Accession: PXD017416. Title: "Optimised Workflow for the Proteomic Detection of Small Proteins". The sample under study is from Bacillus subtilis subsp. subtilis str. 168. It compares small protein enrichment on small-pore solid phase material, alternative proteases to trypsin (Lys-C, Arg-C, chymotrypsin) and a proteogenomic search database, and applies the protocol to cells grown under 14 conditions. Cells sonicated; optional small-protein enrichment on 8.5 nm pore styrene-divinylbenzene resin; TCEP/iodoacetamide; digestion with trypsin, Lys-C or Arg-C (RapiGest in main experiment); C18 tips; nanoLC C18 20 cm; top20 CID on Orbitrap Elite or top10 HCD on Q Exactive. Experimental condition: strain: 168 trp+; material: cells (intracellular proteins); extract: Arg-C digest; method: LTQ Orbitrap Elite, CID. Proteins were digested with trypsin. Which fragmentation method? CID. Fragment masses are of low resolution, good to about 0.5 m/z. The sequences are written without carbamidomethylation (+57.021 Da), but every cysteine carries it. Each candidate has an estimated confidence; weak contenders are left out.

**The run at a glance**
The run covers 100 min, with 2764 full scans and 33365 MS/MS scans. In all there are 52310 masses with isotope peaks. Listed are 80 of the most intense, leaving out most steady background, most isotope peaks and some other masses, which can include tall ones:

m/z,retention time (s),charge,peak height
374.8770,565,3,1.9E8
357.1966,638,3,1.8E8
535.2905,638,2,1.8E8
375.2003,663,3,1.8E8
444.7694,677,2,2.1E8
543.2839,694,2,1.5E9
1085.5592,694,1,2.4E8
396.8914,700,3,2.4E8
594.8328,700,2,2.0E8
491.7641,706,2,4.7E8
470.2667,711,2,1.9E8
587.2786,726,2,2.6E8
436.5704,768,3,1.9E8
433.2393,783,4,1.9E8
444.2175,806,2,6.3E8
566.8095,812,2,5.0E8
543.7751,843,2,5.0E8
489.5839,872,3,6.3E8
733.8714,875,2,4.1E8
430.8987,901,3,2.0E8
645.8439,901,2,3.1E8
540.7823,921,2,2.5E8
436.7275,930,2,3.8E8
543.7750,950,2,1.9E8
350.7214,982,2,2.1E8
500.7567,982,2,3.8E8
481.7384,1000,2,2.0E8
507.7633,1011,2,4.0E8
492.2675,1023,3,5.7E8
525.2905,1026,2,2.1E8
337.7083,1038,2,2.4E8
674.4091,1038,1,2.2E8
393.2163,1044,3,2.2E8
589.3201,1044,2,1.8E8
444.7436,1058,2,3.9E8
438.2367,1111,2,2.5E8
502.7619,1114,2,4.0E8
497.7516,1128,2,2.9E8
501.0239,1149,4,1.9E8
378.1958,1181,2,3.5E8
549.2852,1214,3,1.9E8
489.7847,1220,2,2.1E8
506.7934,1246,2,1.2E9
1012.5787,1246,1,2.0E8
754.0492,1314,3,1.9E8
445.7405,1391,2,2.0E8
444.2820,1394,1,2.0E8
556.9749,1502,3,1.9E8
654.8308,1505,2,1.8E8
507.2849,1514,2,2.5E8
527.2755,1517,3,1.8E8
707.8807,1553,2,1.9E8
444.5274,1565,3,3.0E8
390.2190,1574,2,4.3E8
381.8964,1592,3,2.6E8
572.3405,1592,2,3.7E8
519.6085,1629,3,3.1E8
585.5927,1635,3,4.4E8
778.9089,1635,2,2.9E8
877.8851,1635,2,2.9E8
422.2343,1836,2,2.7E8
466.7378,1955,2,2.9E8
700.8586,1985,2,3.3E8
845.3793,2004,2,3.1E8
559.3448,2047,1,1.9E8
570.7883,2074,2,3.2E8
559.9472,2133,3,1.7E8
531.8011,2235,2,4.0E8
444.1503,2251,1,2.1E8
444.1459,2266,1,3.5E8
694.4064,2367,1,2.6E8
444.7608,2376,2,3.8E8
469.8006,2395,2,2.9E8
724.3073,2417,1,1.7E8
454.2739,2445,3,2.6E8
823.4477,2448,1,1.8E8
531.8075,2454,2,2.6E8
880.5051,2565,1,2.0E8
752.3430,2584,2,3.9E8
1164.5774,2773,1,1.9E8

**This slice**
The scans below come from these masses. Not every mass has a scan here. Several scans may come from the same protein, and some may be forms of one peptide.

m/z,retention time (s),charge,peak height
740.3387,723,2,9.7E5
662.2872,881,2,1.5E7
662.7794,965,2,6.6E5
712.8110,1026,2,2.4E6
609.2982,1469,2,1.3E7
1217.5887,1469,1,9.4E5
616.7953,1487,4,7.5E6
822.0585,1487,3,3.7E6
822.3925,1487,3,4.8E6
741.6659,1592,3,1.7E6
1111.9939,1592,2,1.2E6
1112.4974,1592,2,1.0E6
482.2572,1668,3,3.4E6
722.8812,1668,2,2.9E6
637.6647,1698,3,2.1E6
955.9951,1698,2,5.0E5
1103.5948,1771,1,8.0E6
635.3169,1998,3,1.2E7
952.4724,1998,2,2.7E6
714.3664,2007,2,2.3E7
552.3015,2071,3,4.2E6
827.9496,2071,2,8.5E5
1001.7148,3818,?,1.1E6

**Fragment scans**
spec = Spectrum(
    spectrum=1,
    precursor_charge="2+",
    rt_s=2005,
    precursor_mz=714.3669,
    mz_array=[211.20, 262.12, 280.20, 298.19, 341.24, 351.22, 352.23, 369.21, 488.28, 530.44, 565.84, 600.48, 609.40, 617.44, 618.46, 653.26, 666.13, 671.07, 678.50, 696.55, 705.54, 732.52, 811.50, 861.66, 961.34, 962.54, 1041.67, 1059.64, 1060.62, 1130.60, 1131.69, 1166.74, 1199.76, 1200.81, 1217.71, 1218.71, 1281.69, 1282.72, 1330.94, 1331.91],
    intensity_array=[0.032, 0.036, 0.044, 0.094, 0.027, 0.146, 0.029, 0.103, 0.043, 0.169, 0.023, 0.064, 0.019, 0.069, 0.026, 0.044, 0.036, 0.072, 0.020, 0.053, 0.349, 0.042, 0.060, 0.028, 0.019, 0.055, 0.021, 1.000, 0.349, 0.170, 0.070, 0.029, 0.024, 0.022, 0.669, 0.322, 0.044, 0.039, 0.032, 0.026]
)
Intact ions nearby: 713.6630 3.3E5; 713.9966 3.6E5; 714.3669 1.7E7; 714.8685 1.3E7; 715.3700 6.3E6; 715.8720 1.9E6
Proposed peptide: PLSAPTEDELIDK, 99%
Source protein: UPF0741 protein YwzC (ywzC, O32280)
Identified fragments: 1059.64 -> y_9 | 1217.71 -> y_11 | 705.54 -> prec-H2O^2 | 1060.62 -> y_9 13C | 1218.71 -> y_11 13C | 1130.60 -> y_10 | 530.44 -> y_9^2 | 351.22 -> b_4-H2O | 369.21 -> b_4 | 298.19 -> b_3 | 1131.69 -> y_10 13C | 617.44 -> y_5 | 811.50 -> b_8 | 962.54 -> y_8 | 696.55 -> b_7 | 280.20 -> b_3-H2O | 1281.69 -> b_12 | 488.28 -> y_4 | 732.52 -> y_6 | 1282.72 -> b_12 13C | 262.12 -> y_2 | 666.13 -> y_12^2 | 211.20 -> b_2 | 1166.74 -> b_11 | 341.24 -> a_4 | 618.46 -> y_5 13C | 1199.76 -> y_11-H2O | 565.84 -> y_10^2 | 1200.81 -> y_11-H2O 13C | 1041.67 -> y_9-H2O | 678.50 -> b_7-H2O

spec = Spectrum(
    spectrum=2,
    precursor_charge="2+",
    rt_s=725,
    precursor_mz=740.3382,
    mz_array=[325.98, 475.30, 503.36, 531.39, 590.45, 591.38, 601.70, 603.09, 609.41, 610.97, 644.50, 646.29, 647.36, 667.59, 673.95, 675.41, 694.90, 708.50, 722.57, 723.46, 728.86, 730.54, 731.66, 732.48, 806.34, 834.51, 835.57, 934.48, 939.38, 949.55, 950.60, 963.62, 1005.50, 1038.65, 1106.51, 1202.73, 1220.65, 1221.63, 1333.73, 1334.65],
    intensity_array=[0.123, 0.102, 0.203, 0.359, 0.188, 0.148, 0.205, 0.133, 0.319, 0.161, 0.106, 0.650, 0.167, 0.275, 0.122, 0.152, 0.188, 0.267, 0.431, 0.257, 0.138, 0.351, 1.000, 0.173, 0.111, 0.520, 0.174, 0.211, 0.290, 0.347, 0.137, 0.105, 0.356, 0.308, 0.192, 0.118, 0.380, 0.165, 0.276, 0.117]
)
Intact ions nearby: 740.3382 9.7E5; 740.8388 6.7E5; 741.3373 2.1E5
Proposed peptide: RVCDDCQATNIK, 99%
Source protein: UPF0741 protein YwzC (ywzC, O32280)
Identified fragments: 731.66 -> prec-H2O^2 | 646.29 -> b_5 | 834.51 -> y_7 | 1220.65 -> b_10 | 531.39 -> b_4 | 1005.50 -> b_8 | 949.55 -> y_8 | 1333.73 -> b_11 | 667.59 -> b_11^2 | 934.48 -> b_7 | 503.36 -> a_4 | 1106.51 -> b_9 | 835.57 -> y_7 13C | 647.36 -> b_5 13C | 1221.63 -> b_10 13C | 610.97 -> b_10^2 | 950.60 -> y_8 13C | 1334.65 -> b_11 13C | 806.34 -> b_6 | 475.30 -> y_4 or y_8^2

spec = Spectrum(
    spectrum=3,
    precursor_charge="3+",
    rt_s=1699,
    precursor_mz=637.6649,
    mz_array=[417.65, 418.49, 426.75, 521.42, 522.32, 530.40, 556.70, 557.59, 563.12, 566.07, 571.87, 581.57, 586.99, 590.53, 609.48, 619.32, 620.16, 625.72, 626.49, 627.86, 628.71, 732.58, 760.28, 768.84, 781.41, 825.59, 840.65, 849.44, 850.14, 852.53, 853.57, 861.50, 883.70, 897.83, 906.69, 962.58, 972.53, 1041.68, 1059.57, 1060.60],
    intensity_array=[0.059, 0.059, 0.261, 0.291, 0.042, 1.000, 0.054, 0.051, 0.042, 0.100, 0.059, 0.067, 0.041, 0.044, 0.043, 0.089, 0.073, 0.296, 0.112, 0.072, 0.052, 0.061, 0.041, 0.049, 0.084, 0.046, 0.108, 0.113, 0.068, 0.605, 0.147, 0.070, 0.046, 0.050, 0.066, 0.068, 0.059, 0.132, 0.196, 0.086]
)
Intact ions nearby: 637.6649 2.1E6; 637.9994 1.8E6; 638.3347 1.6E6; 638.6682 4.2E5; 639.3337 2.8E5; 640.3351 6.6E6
Relative to scan 1, the neutral mass is about 483.25 Da heavier. Recurring here: that scan's y_6, y_8, y_9, y_9^2 and y_10^2. Shifted by that mass: scan 1's b_3 to 781.41 (b_7 here), b_4 to 852.53 (b_8 here).
Proposed peptide: VNNRPLSAPTEDELIDK, 99%
Source protein: UPF0741 protein YwzC (ywzC, O32280)
Identified fragments: 530.40 -> y_9^2 | 852.53 -> b_8 | 521.42 -> y_9-H2O^2 | 426.75 -> b_8^2 | 1059.57 -> y_9 | 853.57 -> b_8 13C | 849.44 -> y_15^2 | 840.65 -> y_15-H2O^2 | 566.07 -> y_10^2 | 1060.60 -> y_9 13C | 781.41 -> b_7 | 861.50 -> y_7 | 962.58 -> y_8 | 906.69 -> y_16^2 | 732.58 -> y_6 | 825.59 -> b_15^2 | 590.53 -> b_11^2 | 609.48 -> y_11^2

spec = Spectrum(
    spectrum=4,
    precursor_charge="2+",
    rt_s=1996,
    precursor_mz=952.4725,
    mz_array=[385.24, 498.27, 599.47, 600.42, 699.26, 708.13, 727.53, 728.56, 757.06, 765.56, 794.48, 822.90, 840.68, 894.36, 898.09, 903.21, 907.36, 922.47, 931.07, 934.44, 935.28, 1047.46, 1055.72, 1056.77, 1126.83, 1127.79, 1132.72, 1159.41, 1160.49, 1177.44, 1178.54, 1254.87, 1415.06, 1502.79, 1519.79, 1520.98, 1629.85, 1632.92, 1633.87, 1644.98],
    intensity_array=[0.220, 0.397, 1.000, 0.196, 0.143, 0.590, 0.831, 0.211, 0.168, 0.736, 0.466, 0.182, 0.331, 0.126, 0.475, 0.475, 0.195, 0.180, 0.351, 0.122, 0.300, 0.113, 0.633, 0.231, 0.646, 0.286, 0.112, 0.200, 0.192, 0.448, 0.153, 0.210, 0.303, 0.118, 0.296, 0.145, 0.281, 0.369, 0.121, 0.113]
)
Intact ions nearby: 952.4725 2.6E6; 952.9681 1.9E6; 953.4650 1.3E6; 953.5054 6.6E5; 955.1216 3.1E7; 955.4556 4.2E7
Proposed peptide: VCDDCQATNIKTLLPR, 99%
Source protein: UPF0741 protein YwzC (ywzC, O32280)
Identified fragments: 599.47 -> y_5 | 727.53 -> y_6 | 765.56 -> y_13^2 | 1126.83 -> y_10 | 1055.72 -> y_9 | 708.13 -> y_12^2 | 903.21 -> y_15^2 | 1177.44 -> b_10 | 498.27 -> y_4 | 1632.92 -> b_14 | 840.68 -> y_7 | 1415.06 -> y_12 | 1519.79 -> b_13 | 1127.79 -> y_10 13C | 1056.77 -> y_9 13C | 385.24 -> y_3 | 728.56 -> y_6 13C | 1254.87 -> y_11 | 600.42 -> y_5 13C | 822.90 -> y_14^2 | 922.47 -> a_8 | 1178.54 -> b_10 13C | 1520.98 -> b_13 13C | 1633.87 -> b_14 13C | 1502.79 -> b_13-NH3 | 1047.46 -> b_9-NH3 | 1644.98 -> y_14

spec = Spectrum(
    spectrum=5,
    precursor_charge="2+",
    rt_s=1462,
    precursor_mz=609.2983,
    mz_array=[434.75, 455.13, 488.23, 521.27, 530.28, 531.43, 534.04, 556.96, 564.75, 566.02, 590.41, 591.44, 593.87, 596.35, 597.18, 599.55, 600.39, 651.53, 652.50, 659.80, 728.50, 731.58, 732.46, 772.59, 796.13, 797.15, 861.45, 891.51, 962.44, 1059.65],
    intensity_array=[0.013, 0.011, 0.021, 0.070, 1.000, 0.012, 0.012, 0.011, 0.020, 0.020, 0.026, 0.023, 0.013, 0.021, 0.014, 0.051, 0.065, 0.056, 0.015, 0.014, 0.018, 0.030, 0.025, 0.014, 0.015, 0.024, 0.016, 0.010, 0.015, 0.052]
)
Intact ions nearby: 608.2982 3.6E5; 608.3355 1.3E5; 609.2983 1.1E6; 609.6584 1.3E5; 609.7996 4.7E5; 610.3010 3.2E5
Relative to scan 1, this peptide measures about 210.14 Da lighter. The peaks in common include scan 1's y_4, y_9 and y_9^2.
Proposed peptide: SAPTEDELIDK, 99%
Source protein: UPF0741 protein YwzC (ywzC, O32280)
Identified fragments: 530.28 -> y_9^2 | 521.27 -> y_9-H2O^2 | 1059.65 -> y_9 | 599.55 -> y_5-H2O | 488.23 -> y_4

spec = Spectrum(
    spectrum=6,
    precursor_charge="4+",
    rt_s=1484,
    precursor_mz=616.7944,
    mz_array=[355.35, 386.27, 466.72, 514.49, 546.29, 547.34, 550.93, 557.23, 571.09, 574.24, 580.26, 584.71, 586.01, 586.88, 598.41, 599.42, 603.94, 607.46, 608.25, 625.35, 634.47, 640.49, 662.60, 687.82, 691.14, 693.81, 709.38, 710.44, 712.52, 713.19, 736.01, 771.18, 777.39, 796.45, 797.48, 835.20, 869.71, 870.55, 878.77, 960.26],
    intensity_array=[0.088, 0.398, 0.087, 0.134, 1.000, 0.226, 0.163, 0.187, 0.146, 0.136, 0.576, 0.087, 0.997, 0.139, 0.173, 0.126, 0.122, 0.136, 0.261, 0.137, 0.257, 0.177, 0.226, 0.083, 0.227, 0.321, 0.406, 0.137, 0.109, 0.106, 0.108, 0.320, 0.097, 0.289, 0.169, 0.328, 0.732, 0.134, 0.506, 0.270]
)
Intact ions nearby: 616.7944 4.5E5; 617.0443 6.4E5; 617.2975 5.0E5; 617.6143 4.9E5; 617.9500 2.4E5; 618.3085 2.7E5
Proposed peptide: LKEVDPDAKVEVGCQSYCGPGR, 90%
Source protein: UPF0741 protein YwzC (ywzC, O32280)
Identified fragments: 546.29 -> y_5 | 586.01 -> b_16^3 | 869.71 -> b_16-H2O^2 | 878.77 -> b_16^2 | 709.38 -> y_6 | 386.27 -> y_4 | 835.20 -> b_15^2 | 693.81 -> b_18^3 | 771.18 -> b_14^2 | 796.45 -> y_7 | 960.26 -> b_17^2 | 691.14 -> b_13^2 | 547.34 -> y_5 13C | 662.60 -> b_12^2 | 710.44 -> y_6 13C | 603.94 -> b_11-H2O^2 | 355.35 -> y_6^2

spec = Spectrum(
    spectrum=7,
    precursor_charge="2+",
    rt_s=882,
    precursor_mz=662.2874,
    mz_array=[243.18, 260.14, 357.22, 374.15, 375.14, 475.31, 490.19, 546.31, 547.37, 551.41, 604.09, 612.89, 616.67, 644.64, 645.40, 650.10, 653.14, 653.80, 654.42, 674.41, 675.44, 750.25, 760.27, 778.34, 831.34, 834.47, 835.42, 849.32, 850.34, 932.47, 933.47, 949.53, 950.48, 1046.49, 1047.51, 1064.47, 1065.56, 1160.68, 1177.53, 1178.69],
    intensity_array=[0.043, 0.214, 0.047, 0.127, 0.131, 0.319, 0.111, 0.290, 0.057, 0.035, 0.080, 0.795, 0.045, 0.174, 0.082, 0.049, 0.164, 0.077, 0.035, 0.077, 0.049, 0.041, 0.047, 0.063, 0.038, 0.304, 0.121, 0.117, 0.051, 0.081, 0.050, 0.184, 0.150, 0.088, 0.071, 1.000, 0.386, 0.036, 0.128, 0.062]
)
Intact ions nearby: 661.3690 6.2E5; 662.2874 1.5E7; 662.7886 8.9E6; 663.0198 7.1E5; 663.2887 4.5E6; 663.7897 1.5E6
Relative to scan 2, this peptide measures about 156.10 Da lighter. Shared peaks include that scan's y_7 and y_8. Shifted by that mass: that scan's b_4 to 375.14 (b_3 here), b_5 to 490.19 (b_4 here), b_6 to 650.10 (b_5 here), b_7 to 778.34 (b_6 here), b_8 to 849.32 (b_7 here).
Proposed peptide: VCDDCQATNIK, 99%
Source protein: UPF0741 protein YwzC (ywzC, O32280)
Identified fragments: 1064.47 -> y_9 | 612.89 -> y_10^2 | 1065.56 -> y_9 13C | 475.31 -> y_4 | 834.47 -> y_7 | 546.31 -> y_5 | 260.14 -> b_2 or y_2 | 949.53 -> y_8 | 653.14 -> prec-H2O^2 | 375.14 -> b_3 | 1177.53 -> b_10 | 374.15 -> y_3 | 835.42 -> y_7 13C | 849.32 -> b_7 | 490.19 -> b_4 | 1046.49 -> y_9-H2O or b_9-H2O | 932.47 -> y_8-NH3 | 674.41 -> y_6 | 778.34 -> b_6 | 1178.69 -> b_10 13C | 547.37 -> y_5 13C | 850.34 -> b_7 13C | 650.10 -> b_5 | 760.27 -> b_6-H2O | 243.18 -> y_2-NH3 | 750.25 -> a_6 | 831.34 -> b_7-H2O

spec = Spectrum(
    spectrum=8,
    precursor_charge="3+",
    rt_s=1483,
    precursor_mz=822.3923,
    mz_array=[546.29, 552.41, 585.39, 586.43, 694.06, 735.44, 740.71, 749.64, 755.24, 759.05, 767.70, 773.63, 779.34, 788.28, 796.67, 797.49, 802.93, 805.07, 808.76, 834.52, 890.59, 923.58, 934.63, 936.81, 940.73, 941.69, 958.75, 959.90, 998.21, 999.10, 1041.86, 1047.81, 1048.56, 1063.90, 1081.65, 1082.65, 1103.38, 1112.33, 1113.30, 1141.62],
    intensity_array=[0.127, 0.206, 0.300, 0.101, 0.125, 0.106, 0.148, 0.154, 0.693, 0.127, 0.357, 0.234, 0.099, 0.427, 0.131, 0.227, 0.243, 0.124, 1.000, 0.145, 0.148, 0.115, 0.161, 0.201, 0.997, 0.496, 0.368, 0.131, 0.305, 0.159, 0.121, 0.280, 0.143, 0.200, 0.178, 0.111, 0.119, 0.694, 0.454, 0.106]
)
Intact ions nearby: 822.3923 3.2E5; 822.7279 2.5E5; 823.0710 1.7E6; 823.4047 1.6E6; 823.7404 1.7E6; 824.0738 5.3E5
Proposed peptide: LKEVDPDAKVEVGCQSYCGPGR selected as M+1, 90%
Source protein: UPF0741 protein YwzC (ywzC, O32280)
Identified fragments: 940.73 -> y_17^2 | 1112.33 -> y_20^2 | 998.21 -> y_18^2 | 585.39 -> b_5 | 1047.81 -> y_19^2 | 797.49 -> b_7 | 834.52 -> y_15^2 | 546.29 -> y_5 | 1141.62 -> y_10 | 586.43 -> b_5 13C | 779.34 -> y_7-NH3 or b_7-H2O

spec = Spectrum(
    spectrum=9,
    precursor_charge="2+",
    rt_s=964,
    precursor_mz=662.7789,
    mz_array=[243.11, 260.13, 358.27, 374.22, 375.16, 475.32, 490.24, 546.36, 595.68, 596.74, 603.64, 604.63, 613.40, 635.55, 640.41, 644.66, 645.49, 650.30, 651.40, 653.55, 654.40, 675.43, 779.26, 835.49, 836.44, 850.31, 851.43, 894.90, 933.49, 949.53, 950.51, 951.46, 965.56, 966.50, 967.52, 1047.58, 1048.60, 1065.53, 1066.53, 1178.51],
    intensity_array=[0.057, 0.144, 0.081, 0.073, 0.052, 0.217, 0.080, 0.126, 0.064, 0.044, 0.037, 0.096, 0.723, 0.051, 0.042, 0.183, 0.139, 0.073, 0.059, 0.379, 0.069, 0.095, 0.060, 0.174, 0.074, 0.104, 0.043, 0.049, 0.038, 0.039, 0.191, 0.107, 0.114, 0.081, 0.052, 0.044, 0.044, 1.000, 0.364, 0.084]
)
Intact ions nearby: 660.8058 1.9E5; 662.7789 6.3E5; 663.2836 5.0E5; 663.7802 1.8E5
Against scan 7, this peptide measures about 0.98 Da heavier. Recurring here: scan 7's b_3, b_4, b_5, y_3, y_4 and y_5.
Proposed peptide: VCDDCQ[Deamidated]ATNIK, 99%
Source protein: UPF0741 protein YwzC (ywzC, O32280)
Identified fragments: 1065.53 -> y_9 | 613.40 -> y_10^2 | 653.55 -> prec-H2O^2 | 1066.53 -> y_9 13C | 475.32 -> y_4 | 950.51 -> y_8 | 835.49 -> y_7 | 260.13 -> b_2 | 546.36 -> y_5 | 850.31 -> b_7 | 675.43 -> y_6 | 1178.51 -> b_10 | 490.24 -> b_4 | 836.44 -> y_7 13C | 374.22 -> y_3 | 650.30 -> b_5 | 779.26 -> b_6 | 375.16 -> b_3 | 1047.58 -> y_9-H2O | 851.43 -> b_7 13C

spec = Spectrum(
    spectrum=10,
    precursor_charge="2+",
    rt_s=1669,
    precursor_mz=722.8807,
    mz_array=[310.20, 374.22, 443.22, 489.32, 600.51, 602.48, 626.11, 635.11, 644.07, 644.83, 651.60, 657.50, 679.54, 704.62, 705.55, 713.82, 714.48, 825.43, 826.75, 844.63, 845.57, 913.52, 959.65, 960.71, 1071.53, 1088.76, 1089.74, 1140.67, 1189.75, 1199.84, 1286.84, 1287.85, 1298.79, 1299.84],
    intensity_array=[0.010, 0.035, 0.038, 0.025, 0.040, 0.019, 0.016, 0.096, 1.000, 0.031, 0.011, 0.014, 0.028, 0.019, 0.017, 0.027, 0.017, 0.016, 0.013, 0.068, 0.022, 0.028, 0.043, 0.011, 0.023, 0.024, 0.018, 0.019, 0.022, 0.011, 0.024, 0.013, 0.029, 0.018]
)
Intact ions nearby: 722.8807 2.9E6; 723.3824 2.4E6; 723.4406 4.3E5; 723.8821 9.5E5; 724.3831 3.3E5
Proposed peptide: SAPTEDELIDKVK, 99%
Source protein: UPF0741 protein YwzC (ywzC, O32280)
Identified fragments: 644.07 -> y_11^2 | 635.11 -> y_11-H2O^2 | 844.63 -> y_7 | 959.65 -> y_8 | 600.51 -> b_11^2 | 1298.79 -> b_12 | 679.54 -> y_12^2 | 489.32 -> y_4 | 1286.84 -> y_11 | 1088.76 -> y_9 | 1071.53 -> b_10 | 1189.75 -> y_10 | 845.57 -> y_7 13C | 602.48 -> y_5 | 1089.74 -> y_9 13C | 1299.84 -> b_12 13C | 825.43 -> b_8-H2O | 1287.85 -> y_11 13C | 960.71 -> y_8 13C

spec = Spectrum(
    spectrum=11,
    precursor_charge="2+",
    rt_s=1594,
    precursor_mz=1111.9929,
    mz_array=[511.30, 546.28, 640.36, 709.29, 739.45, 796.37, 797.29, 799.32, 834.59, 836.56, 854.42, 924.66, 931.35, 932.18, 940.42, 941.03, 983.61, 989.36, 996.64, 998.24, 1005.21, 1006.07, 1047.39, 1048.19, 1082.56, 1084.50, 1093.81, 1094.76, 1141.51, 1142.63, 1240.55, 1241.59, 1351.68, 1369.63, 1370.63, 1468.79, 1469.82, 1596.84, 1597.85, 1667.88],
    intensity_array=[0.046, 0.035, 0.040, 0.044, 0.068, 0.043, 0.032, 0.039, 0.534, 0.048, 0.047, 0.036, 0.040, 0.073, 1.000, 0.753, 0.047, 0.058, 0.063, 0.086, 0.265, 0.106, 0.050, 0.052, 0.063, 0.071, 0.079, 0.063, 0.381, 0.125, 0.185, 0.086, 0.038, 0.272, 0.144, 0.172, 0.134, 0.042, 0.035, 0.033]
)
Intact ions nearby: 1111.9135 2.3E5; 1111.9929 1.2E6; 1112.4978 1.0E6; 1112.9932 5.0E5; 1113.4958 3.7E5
Compared with scan 6, the neutral mass is about 241.18 Da lighter. Recurring here: that scan's y_5, y_6 and y_7.
Proposed peptide: EVDPDAKVEVGCQSYCGPGR, 99%
Source protein: UPF0741 protein YwzC (ywzC, O32280)
Identified fragments: 940.42 -> y_17^2 | 834.59 -> y_15^2 | 1141.51 -> y_10 | 1369.63 -> y_12 | 1240.55 -> y_11 | 1468.79 -> y_13 | 1370.63 -> y_12 13C | 1469.82 -> y_13 13C | 1142.63 -> y_10 13C | 998.24 -> y_18^2 | 1241.59 -> y_11 13C | 1084.50 -> y_9 | 1082.56 -> b_10 | 996.64 -> b_18^2 | 836.56 -> b_8-H2O | 854.42 -> b_8 | 983.61 -> b_9 | 709.29 -> y_6 | 796.37 -> y_7 | 1596.84 -> y_14 | 1351.68 -> y_12-H2O | 1597.85 -> y_14 13C | 546.28 -> y_5 | 1667.88 -> y_15

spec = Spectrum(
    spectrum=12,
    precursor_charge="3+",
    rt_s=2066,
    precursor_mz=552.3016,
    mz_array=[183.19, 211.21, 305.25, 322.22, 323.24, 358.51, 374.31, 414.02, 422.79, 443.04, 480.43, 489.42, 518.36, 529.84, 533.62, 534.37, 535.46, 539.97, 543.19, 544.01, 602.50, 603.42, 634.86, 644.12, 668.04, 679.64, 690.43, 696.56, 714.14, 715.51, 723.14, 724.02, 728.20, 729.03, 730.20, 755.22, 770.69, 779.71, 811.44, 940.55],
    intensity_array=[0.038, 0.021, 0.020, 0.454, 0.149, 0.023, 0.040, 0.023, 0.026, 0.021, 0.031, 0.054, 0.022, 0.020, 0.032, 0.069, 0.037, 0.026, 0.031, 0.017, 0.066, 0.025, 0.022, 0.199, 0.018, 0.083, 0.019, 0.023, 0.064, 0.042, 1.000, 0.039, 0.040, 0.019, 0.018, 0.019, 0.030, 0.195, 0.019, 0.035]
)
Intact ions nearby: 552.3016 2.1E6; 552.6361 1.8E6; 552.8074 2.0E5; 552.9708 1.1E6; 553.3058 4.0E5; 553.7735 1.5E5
Relative to scan 10, the neutral mass is about 210.14 Da heavier. The peaks in common include that scan's y_4, y_5, y_11^2 and y_12^2.
Proposed peptide: PLSAPTEDELIDKVK, 99%
Source protein: UPF0741 protein YwzC (ywzC, O32280)
Identified fragments: 723.14 -> y_13^2 | 644.12 -> y_11^2 | 779.71 -> y_14^2 | 679.64 -> y_12^2 | 602.50 -> y_5 | 489.42 -> y_4 | 715.51 -> y_6 | 374.31 -> y_3 | 183.19 -> a_2 | 940.55 -> b_9 | 480.43 -> y_8^2 | 422.79 -> y_7^2 | 603.42 -> y_5 13C | 358.51 -> y_6^2 | 518.36 -> b_10-H2O^2 | 211.21 -> b_2 | 811.44 -> b_8

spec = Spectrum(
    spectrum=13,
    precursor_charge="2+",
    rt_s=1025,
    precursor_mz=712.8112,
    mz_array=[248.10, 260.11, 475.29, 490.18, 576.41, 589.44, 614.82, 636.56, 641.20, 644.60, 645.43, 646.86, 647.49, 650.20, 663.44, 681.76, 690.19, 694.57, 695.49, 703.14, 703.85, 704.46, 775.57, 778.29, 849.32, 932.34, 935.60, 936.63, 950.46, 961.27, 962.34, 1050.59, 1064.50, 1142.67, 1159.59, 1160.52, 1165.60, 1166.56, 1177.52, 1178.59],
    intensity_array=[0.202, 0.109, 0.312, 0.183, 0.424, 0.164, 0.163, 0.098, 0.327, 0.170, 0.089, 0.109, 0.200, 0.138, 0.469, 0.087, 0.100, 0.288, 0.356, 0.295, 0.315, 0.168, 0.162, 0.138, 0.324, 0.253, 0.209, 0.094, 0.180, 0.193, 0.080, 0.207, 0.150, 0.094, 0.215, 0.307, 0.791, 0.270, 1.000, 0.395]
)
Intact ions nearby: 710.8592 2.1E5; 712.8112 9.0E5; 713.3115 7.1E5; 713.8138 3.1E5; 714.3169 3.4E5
Compared with scan 7, the neutral mass is about 101.05 Da heavier. The peaks in common include scan 7's b_4, b_5, b_6, b_7 and b_10. Moved by the same mass: that scan's y_3 to 475.29 (y_4 here), y_4 to 576.41 (y_5 here), y_5 to 647.49 (y_6 here), y_6 to 775.57 (y_7 here), y_7 to 935.60 (y_8 here).
Proposed peptide: VCDDCQATNIKT, 99%
Source protein: UPF0741 protein YwzC (ywzC, O32280)
Identified fragments: 1177.52 -> b_10 | 1165.60 -> y_10 | 663.44 -> y_11^2 | 576.41 -> y_5 | 1178.59 -> b_10 13C | 849.32 -> b_7 | 703.85 -> prec-H2O^2 | 475.29 -> y_4 | 1160.52 -> b_10-NH3 | 1166.56 -> y_10 13C | 932.34 -> b_8-H2O | 1159.59 -> b_10-H2O | 935.60 -> y_8 | 1050.59 -> y_9 | 248.10 -> y_2 | 647.49 -> y_6 | 490.18 -> b_4 | 950.46 -> b_8 | 775.57 -> y_7 | 1064.50 -> b_9 | 778.29 -> b_6 | 650.20 -> b_5 | 260.11 -> b_2 | 936.63 -> y_8 13C

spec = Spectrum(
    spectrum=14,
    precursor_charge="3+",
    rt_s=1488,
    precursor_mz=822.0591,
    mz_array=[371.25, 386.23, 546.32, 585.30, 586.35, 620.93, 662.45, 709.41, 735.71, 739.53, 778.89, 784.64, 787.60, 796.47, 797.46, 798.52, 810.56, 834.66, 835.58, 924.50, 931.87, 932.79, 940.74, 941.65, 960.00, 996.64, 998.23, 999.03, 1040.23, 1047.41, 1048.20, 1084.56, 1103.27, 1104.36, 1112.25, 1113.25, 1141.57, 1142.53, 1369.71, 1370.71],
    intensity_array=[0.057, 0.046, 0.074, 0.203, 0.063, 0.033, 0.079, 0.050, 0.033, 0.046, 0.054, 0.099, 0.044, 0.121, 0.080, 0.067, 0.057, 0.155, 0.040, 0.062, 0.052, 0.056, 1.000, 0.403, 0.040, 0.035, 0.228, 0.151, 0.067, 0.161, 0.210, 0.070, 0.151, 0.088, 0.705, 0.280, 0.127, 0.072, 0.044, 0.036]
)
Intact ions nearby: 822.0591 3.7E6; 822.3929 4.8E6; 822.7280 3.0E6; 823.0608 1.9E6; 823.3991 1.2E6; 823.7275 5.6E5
Same neutral mass as scan 6, at another charge and at about the same time. Shared peaks include scan 6's b_12^2, b_17^2, y_4, y_5, y_6 and y_7.
Proposed peptide: LKEVDPDAKVEVGCQSYCGPGR, 99%
Source protein: UPF0741 protein YwzC (ywzC, O32280)
Identified fragments: 940.74 -> y_17^2 | 1112.25 -> y_20^2 | 998.23 -> y_18^2 | 585.30 -> b_5 | 1047.41 -> y_19^2 | 834.66 -> y_15^2 | 1103.27 -> y_20-H2O^2 | 1141.57 -> y_10 | 796.47 -> y_7 | 784.64 -> y_21^3 | 662.45 -> b_12^2 | 546.32 -> y_5 | 1142.53 -> y_10 13C | 1084.56 -> y_9 | 1040.23 -> b_18^2 | 586.35 -> b_5 13C | 924.50 -> y_8 | 371.25 -> b_3 | 709.41 -> y_6 | 386.23 -> y_4 | 1369.71 -> y_12 | 960.00 -> b_17^2 | 1370.71 -> y_12 13C | 996.64 -> b_9 | 620.93 -> y_11^2

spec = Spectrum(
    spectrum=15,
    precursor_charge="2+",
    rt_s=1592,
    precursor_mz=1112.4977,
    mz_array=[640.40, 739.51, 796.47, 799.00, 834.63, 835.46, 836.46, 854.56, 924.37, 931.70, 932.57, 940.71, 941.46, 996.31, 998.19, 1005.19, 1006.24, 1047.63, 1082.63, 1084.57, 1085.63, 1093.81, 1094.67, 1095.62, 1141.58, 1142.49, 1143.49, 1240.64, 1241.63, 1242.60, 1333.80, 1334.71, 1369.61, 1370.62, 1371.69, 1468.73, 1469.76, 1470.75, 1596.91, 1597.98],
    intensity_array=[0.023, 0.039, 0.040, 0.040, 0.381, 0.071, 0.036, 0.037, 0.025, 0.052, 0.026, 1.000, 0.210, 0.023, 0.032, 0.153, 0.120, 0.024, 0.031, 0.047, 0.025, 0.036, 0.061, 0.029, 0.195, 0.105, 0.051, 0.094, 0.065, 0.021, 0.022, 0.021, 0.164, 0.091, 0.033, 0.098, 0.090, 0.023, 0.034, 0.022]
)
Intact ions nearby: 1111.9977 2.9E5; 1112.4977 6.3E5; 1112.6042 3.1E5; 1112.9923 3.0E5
Proposed peptide: EVDPDAKVEVGCQSYCGPGR selected as M+1, 99%
Source protein: UPF0741 protein YwzC (ywzC, O32280)
Identified fragments: 940.71 -> y_17^2 | 834.63 -> y_15^2 | 1141.58 -> y_10 | 1369.61 -> y_12 | 1142.49 -> y_10 13C | 1468.73 -> y_13 | 1240.64 -> y_11 | 1370.62 -> y_12 13C | 1469.76 -> y_13 13C | 1241.63 -> y_11 13C | 1084.57 -> y_9 | 799.00 -> y_14^2 | 796.47 -> y_7 | 854.56 -> b_8 | 1596.91 -> y_14 | 998.19 -> y_18^2 | 1082.63 -> b_10 | 924.37 -> y_8 | 1085.63 -> y_9 13C | 1047.63 -> y_19^2 | 1597.98 -> y_14 13C

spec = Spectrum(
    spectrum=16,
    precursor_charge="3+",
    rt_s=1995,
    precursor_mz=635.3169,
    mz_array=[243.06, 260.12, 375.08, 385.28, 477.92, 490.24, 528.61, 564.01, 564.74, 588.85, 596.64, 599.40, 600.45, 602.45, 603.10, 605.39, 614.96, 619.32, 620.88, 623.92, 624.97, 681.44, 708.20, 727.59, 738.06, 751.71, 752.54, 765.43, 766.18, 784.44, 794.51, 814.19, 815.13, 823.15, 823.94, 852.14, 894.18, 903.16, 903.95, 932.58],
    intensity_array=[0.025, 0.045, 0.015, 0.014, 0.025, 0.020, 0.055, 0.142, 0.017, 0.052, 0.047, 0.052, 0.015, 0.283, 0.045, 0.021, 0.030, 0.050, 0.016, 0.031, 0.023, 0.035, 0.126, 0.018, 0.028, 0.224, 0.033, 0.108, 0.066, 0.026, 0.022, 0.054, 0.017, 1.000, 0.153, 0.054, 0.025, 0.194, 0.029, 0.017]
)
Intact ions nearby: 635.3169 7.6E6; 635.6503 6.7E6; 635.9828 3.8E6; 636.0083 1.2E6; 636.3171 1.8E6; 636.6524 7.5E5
Same neutral mass as scan 4, at another charge and at about the same time. Recurring here: that scan's y_3, y_5, y_12^2, y_13^2, y_14^2 and y_15^2.
Proposed peptide: VCDDCQATNIKTLLPR, 99%
Source protein: UPF0741 protein YwzC (ywzC, O32280)
Identified fragments: 823.15 -> y_14^2 | 602.45 -> y_15^3 | 751.71 -> b_13-H2O^2 or b_13-NH3^2 | 903.16 -> y_15^2 | 564.01 -> y_10^2 | 708.20 -> y_12^2 | 765.43 -> y_13^2 | 528.61 -> y_9^2 | 599.40 -> y_5 | 260.12 -> b_2 | 477.92 -> y_8^2 | 490.24 -> b_4 | 600.45 -> y_5 13C | 375.08 -> b_3 | 385.28 -> y_3

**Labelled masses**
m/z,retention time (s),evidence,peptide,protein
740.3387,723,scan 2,RVCDDCQATNIK,ywzC
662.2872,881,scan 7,VCDDCQATNIK,ywzC
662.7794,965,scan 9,VCDDCQ[Deamidated]ATNIK,ywzC
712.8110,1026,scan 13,VCDDCQATNIKT,ywzC
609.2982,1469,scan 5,SAPTEDELIDK,ywzC
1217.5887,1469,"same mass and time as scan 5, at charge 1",SAPTEDELIDK,ywzC
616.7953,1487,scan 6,LKEVDPDAKVEVGCQSYCGPGR,ywzC
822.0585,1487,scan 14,LKEVDPDAKVEVGCQSYCGPGR,ywzC
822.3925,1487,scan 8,LKEVDPDAKVEVGCQSYCGPGR selected as M+1,ywzC
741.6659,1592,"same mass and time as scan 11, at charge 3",EVDPDAKVEVGCQSYCGPGR,ywzC
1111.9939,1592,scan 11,EVDPDAKVEVGCQSYCGPGR,ywzC
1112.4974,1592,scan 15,EVDPDAKVEVGCQSYCGPGR selected as M+1,ywzC
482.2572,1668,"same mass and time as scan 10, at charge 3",SAPTEDELIDKVK,ywzC
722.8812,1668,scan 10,SAPTEDELIDKVK,ywzC
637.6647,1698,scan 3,VNNRPLSAPTEDELIDK,ywzC
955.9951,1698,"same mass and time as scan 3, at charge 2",VNNRPLSAPTEDELIDK,ywzC
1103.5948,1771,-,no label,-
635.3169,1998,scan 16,VCDDCQATNIKTLLPR,ywzC
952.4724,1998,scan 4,VCDDCQATNIKTLLPR,ywzC
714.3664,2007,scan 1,PLSAPTEDELIDK,ywzC
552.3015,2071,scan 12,PLSAPTEDELIDKVK,ywzC
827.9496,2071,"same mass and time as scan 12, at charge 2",PLSAPTEDELIDKVK,ywzC
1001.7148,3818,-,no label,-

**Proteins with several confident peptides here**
- Scans 1, 2, 3, 4, 5, 6, 7, 8, 9, 10, 11, 12, 13, 14, 15 and 16: 11 peptides of UPF0741 protein YwzC (ywzC, O32280). These scans cover residues 6-44 and 51-69 of its 74 residues.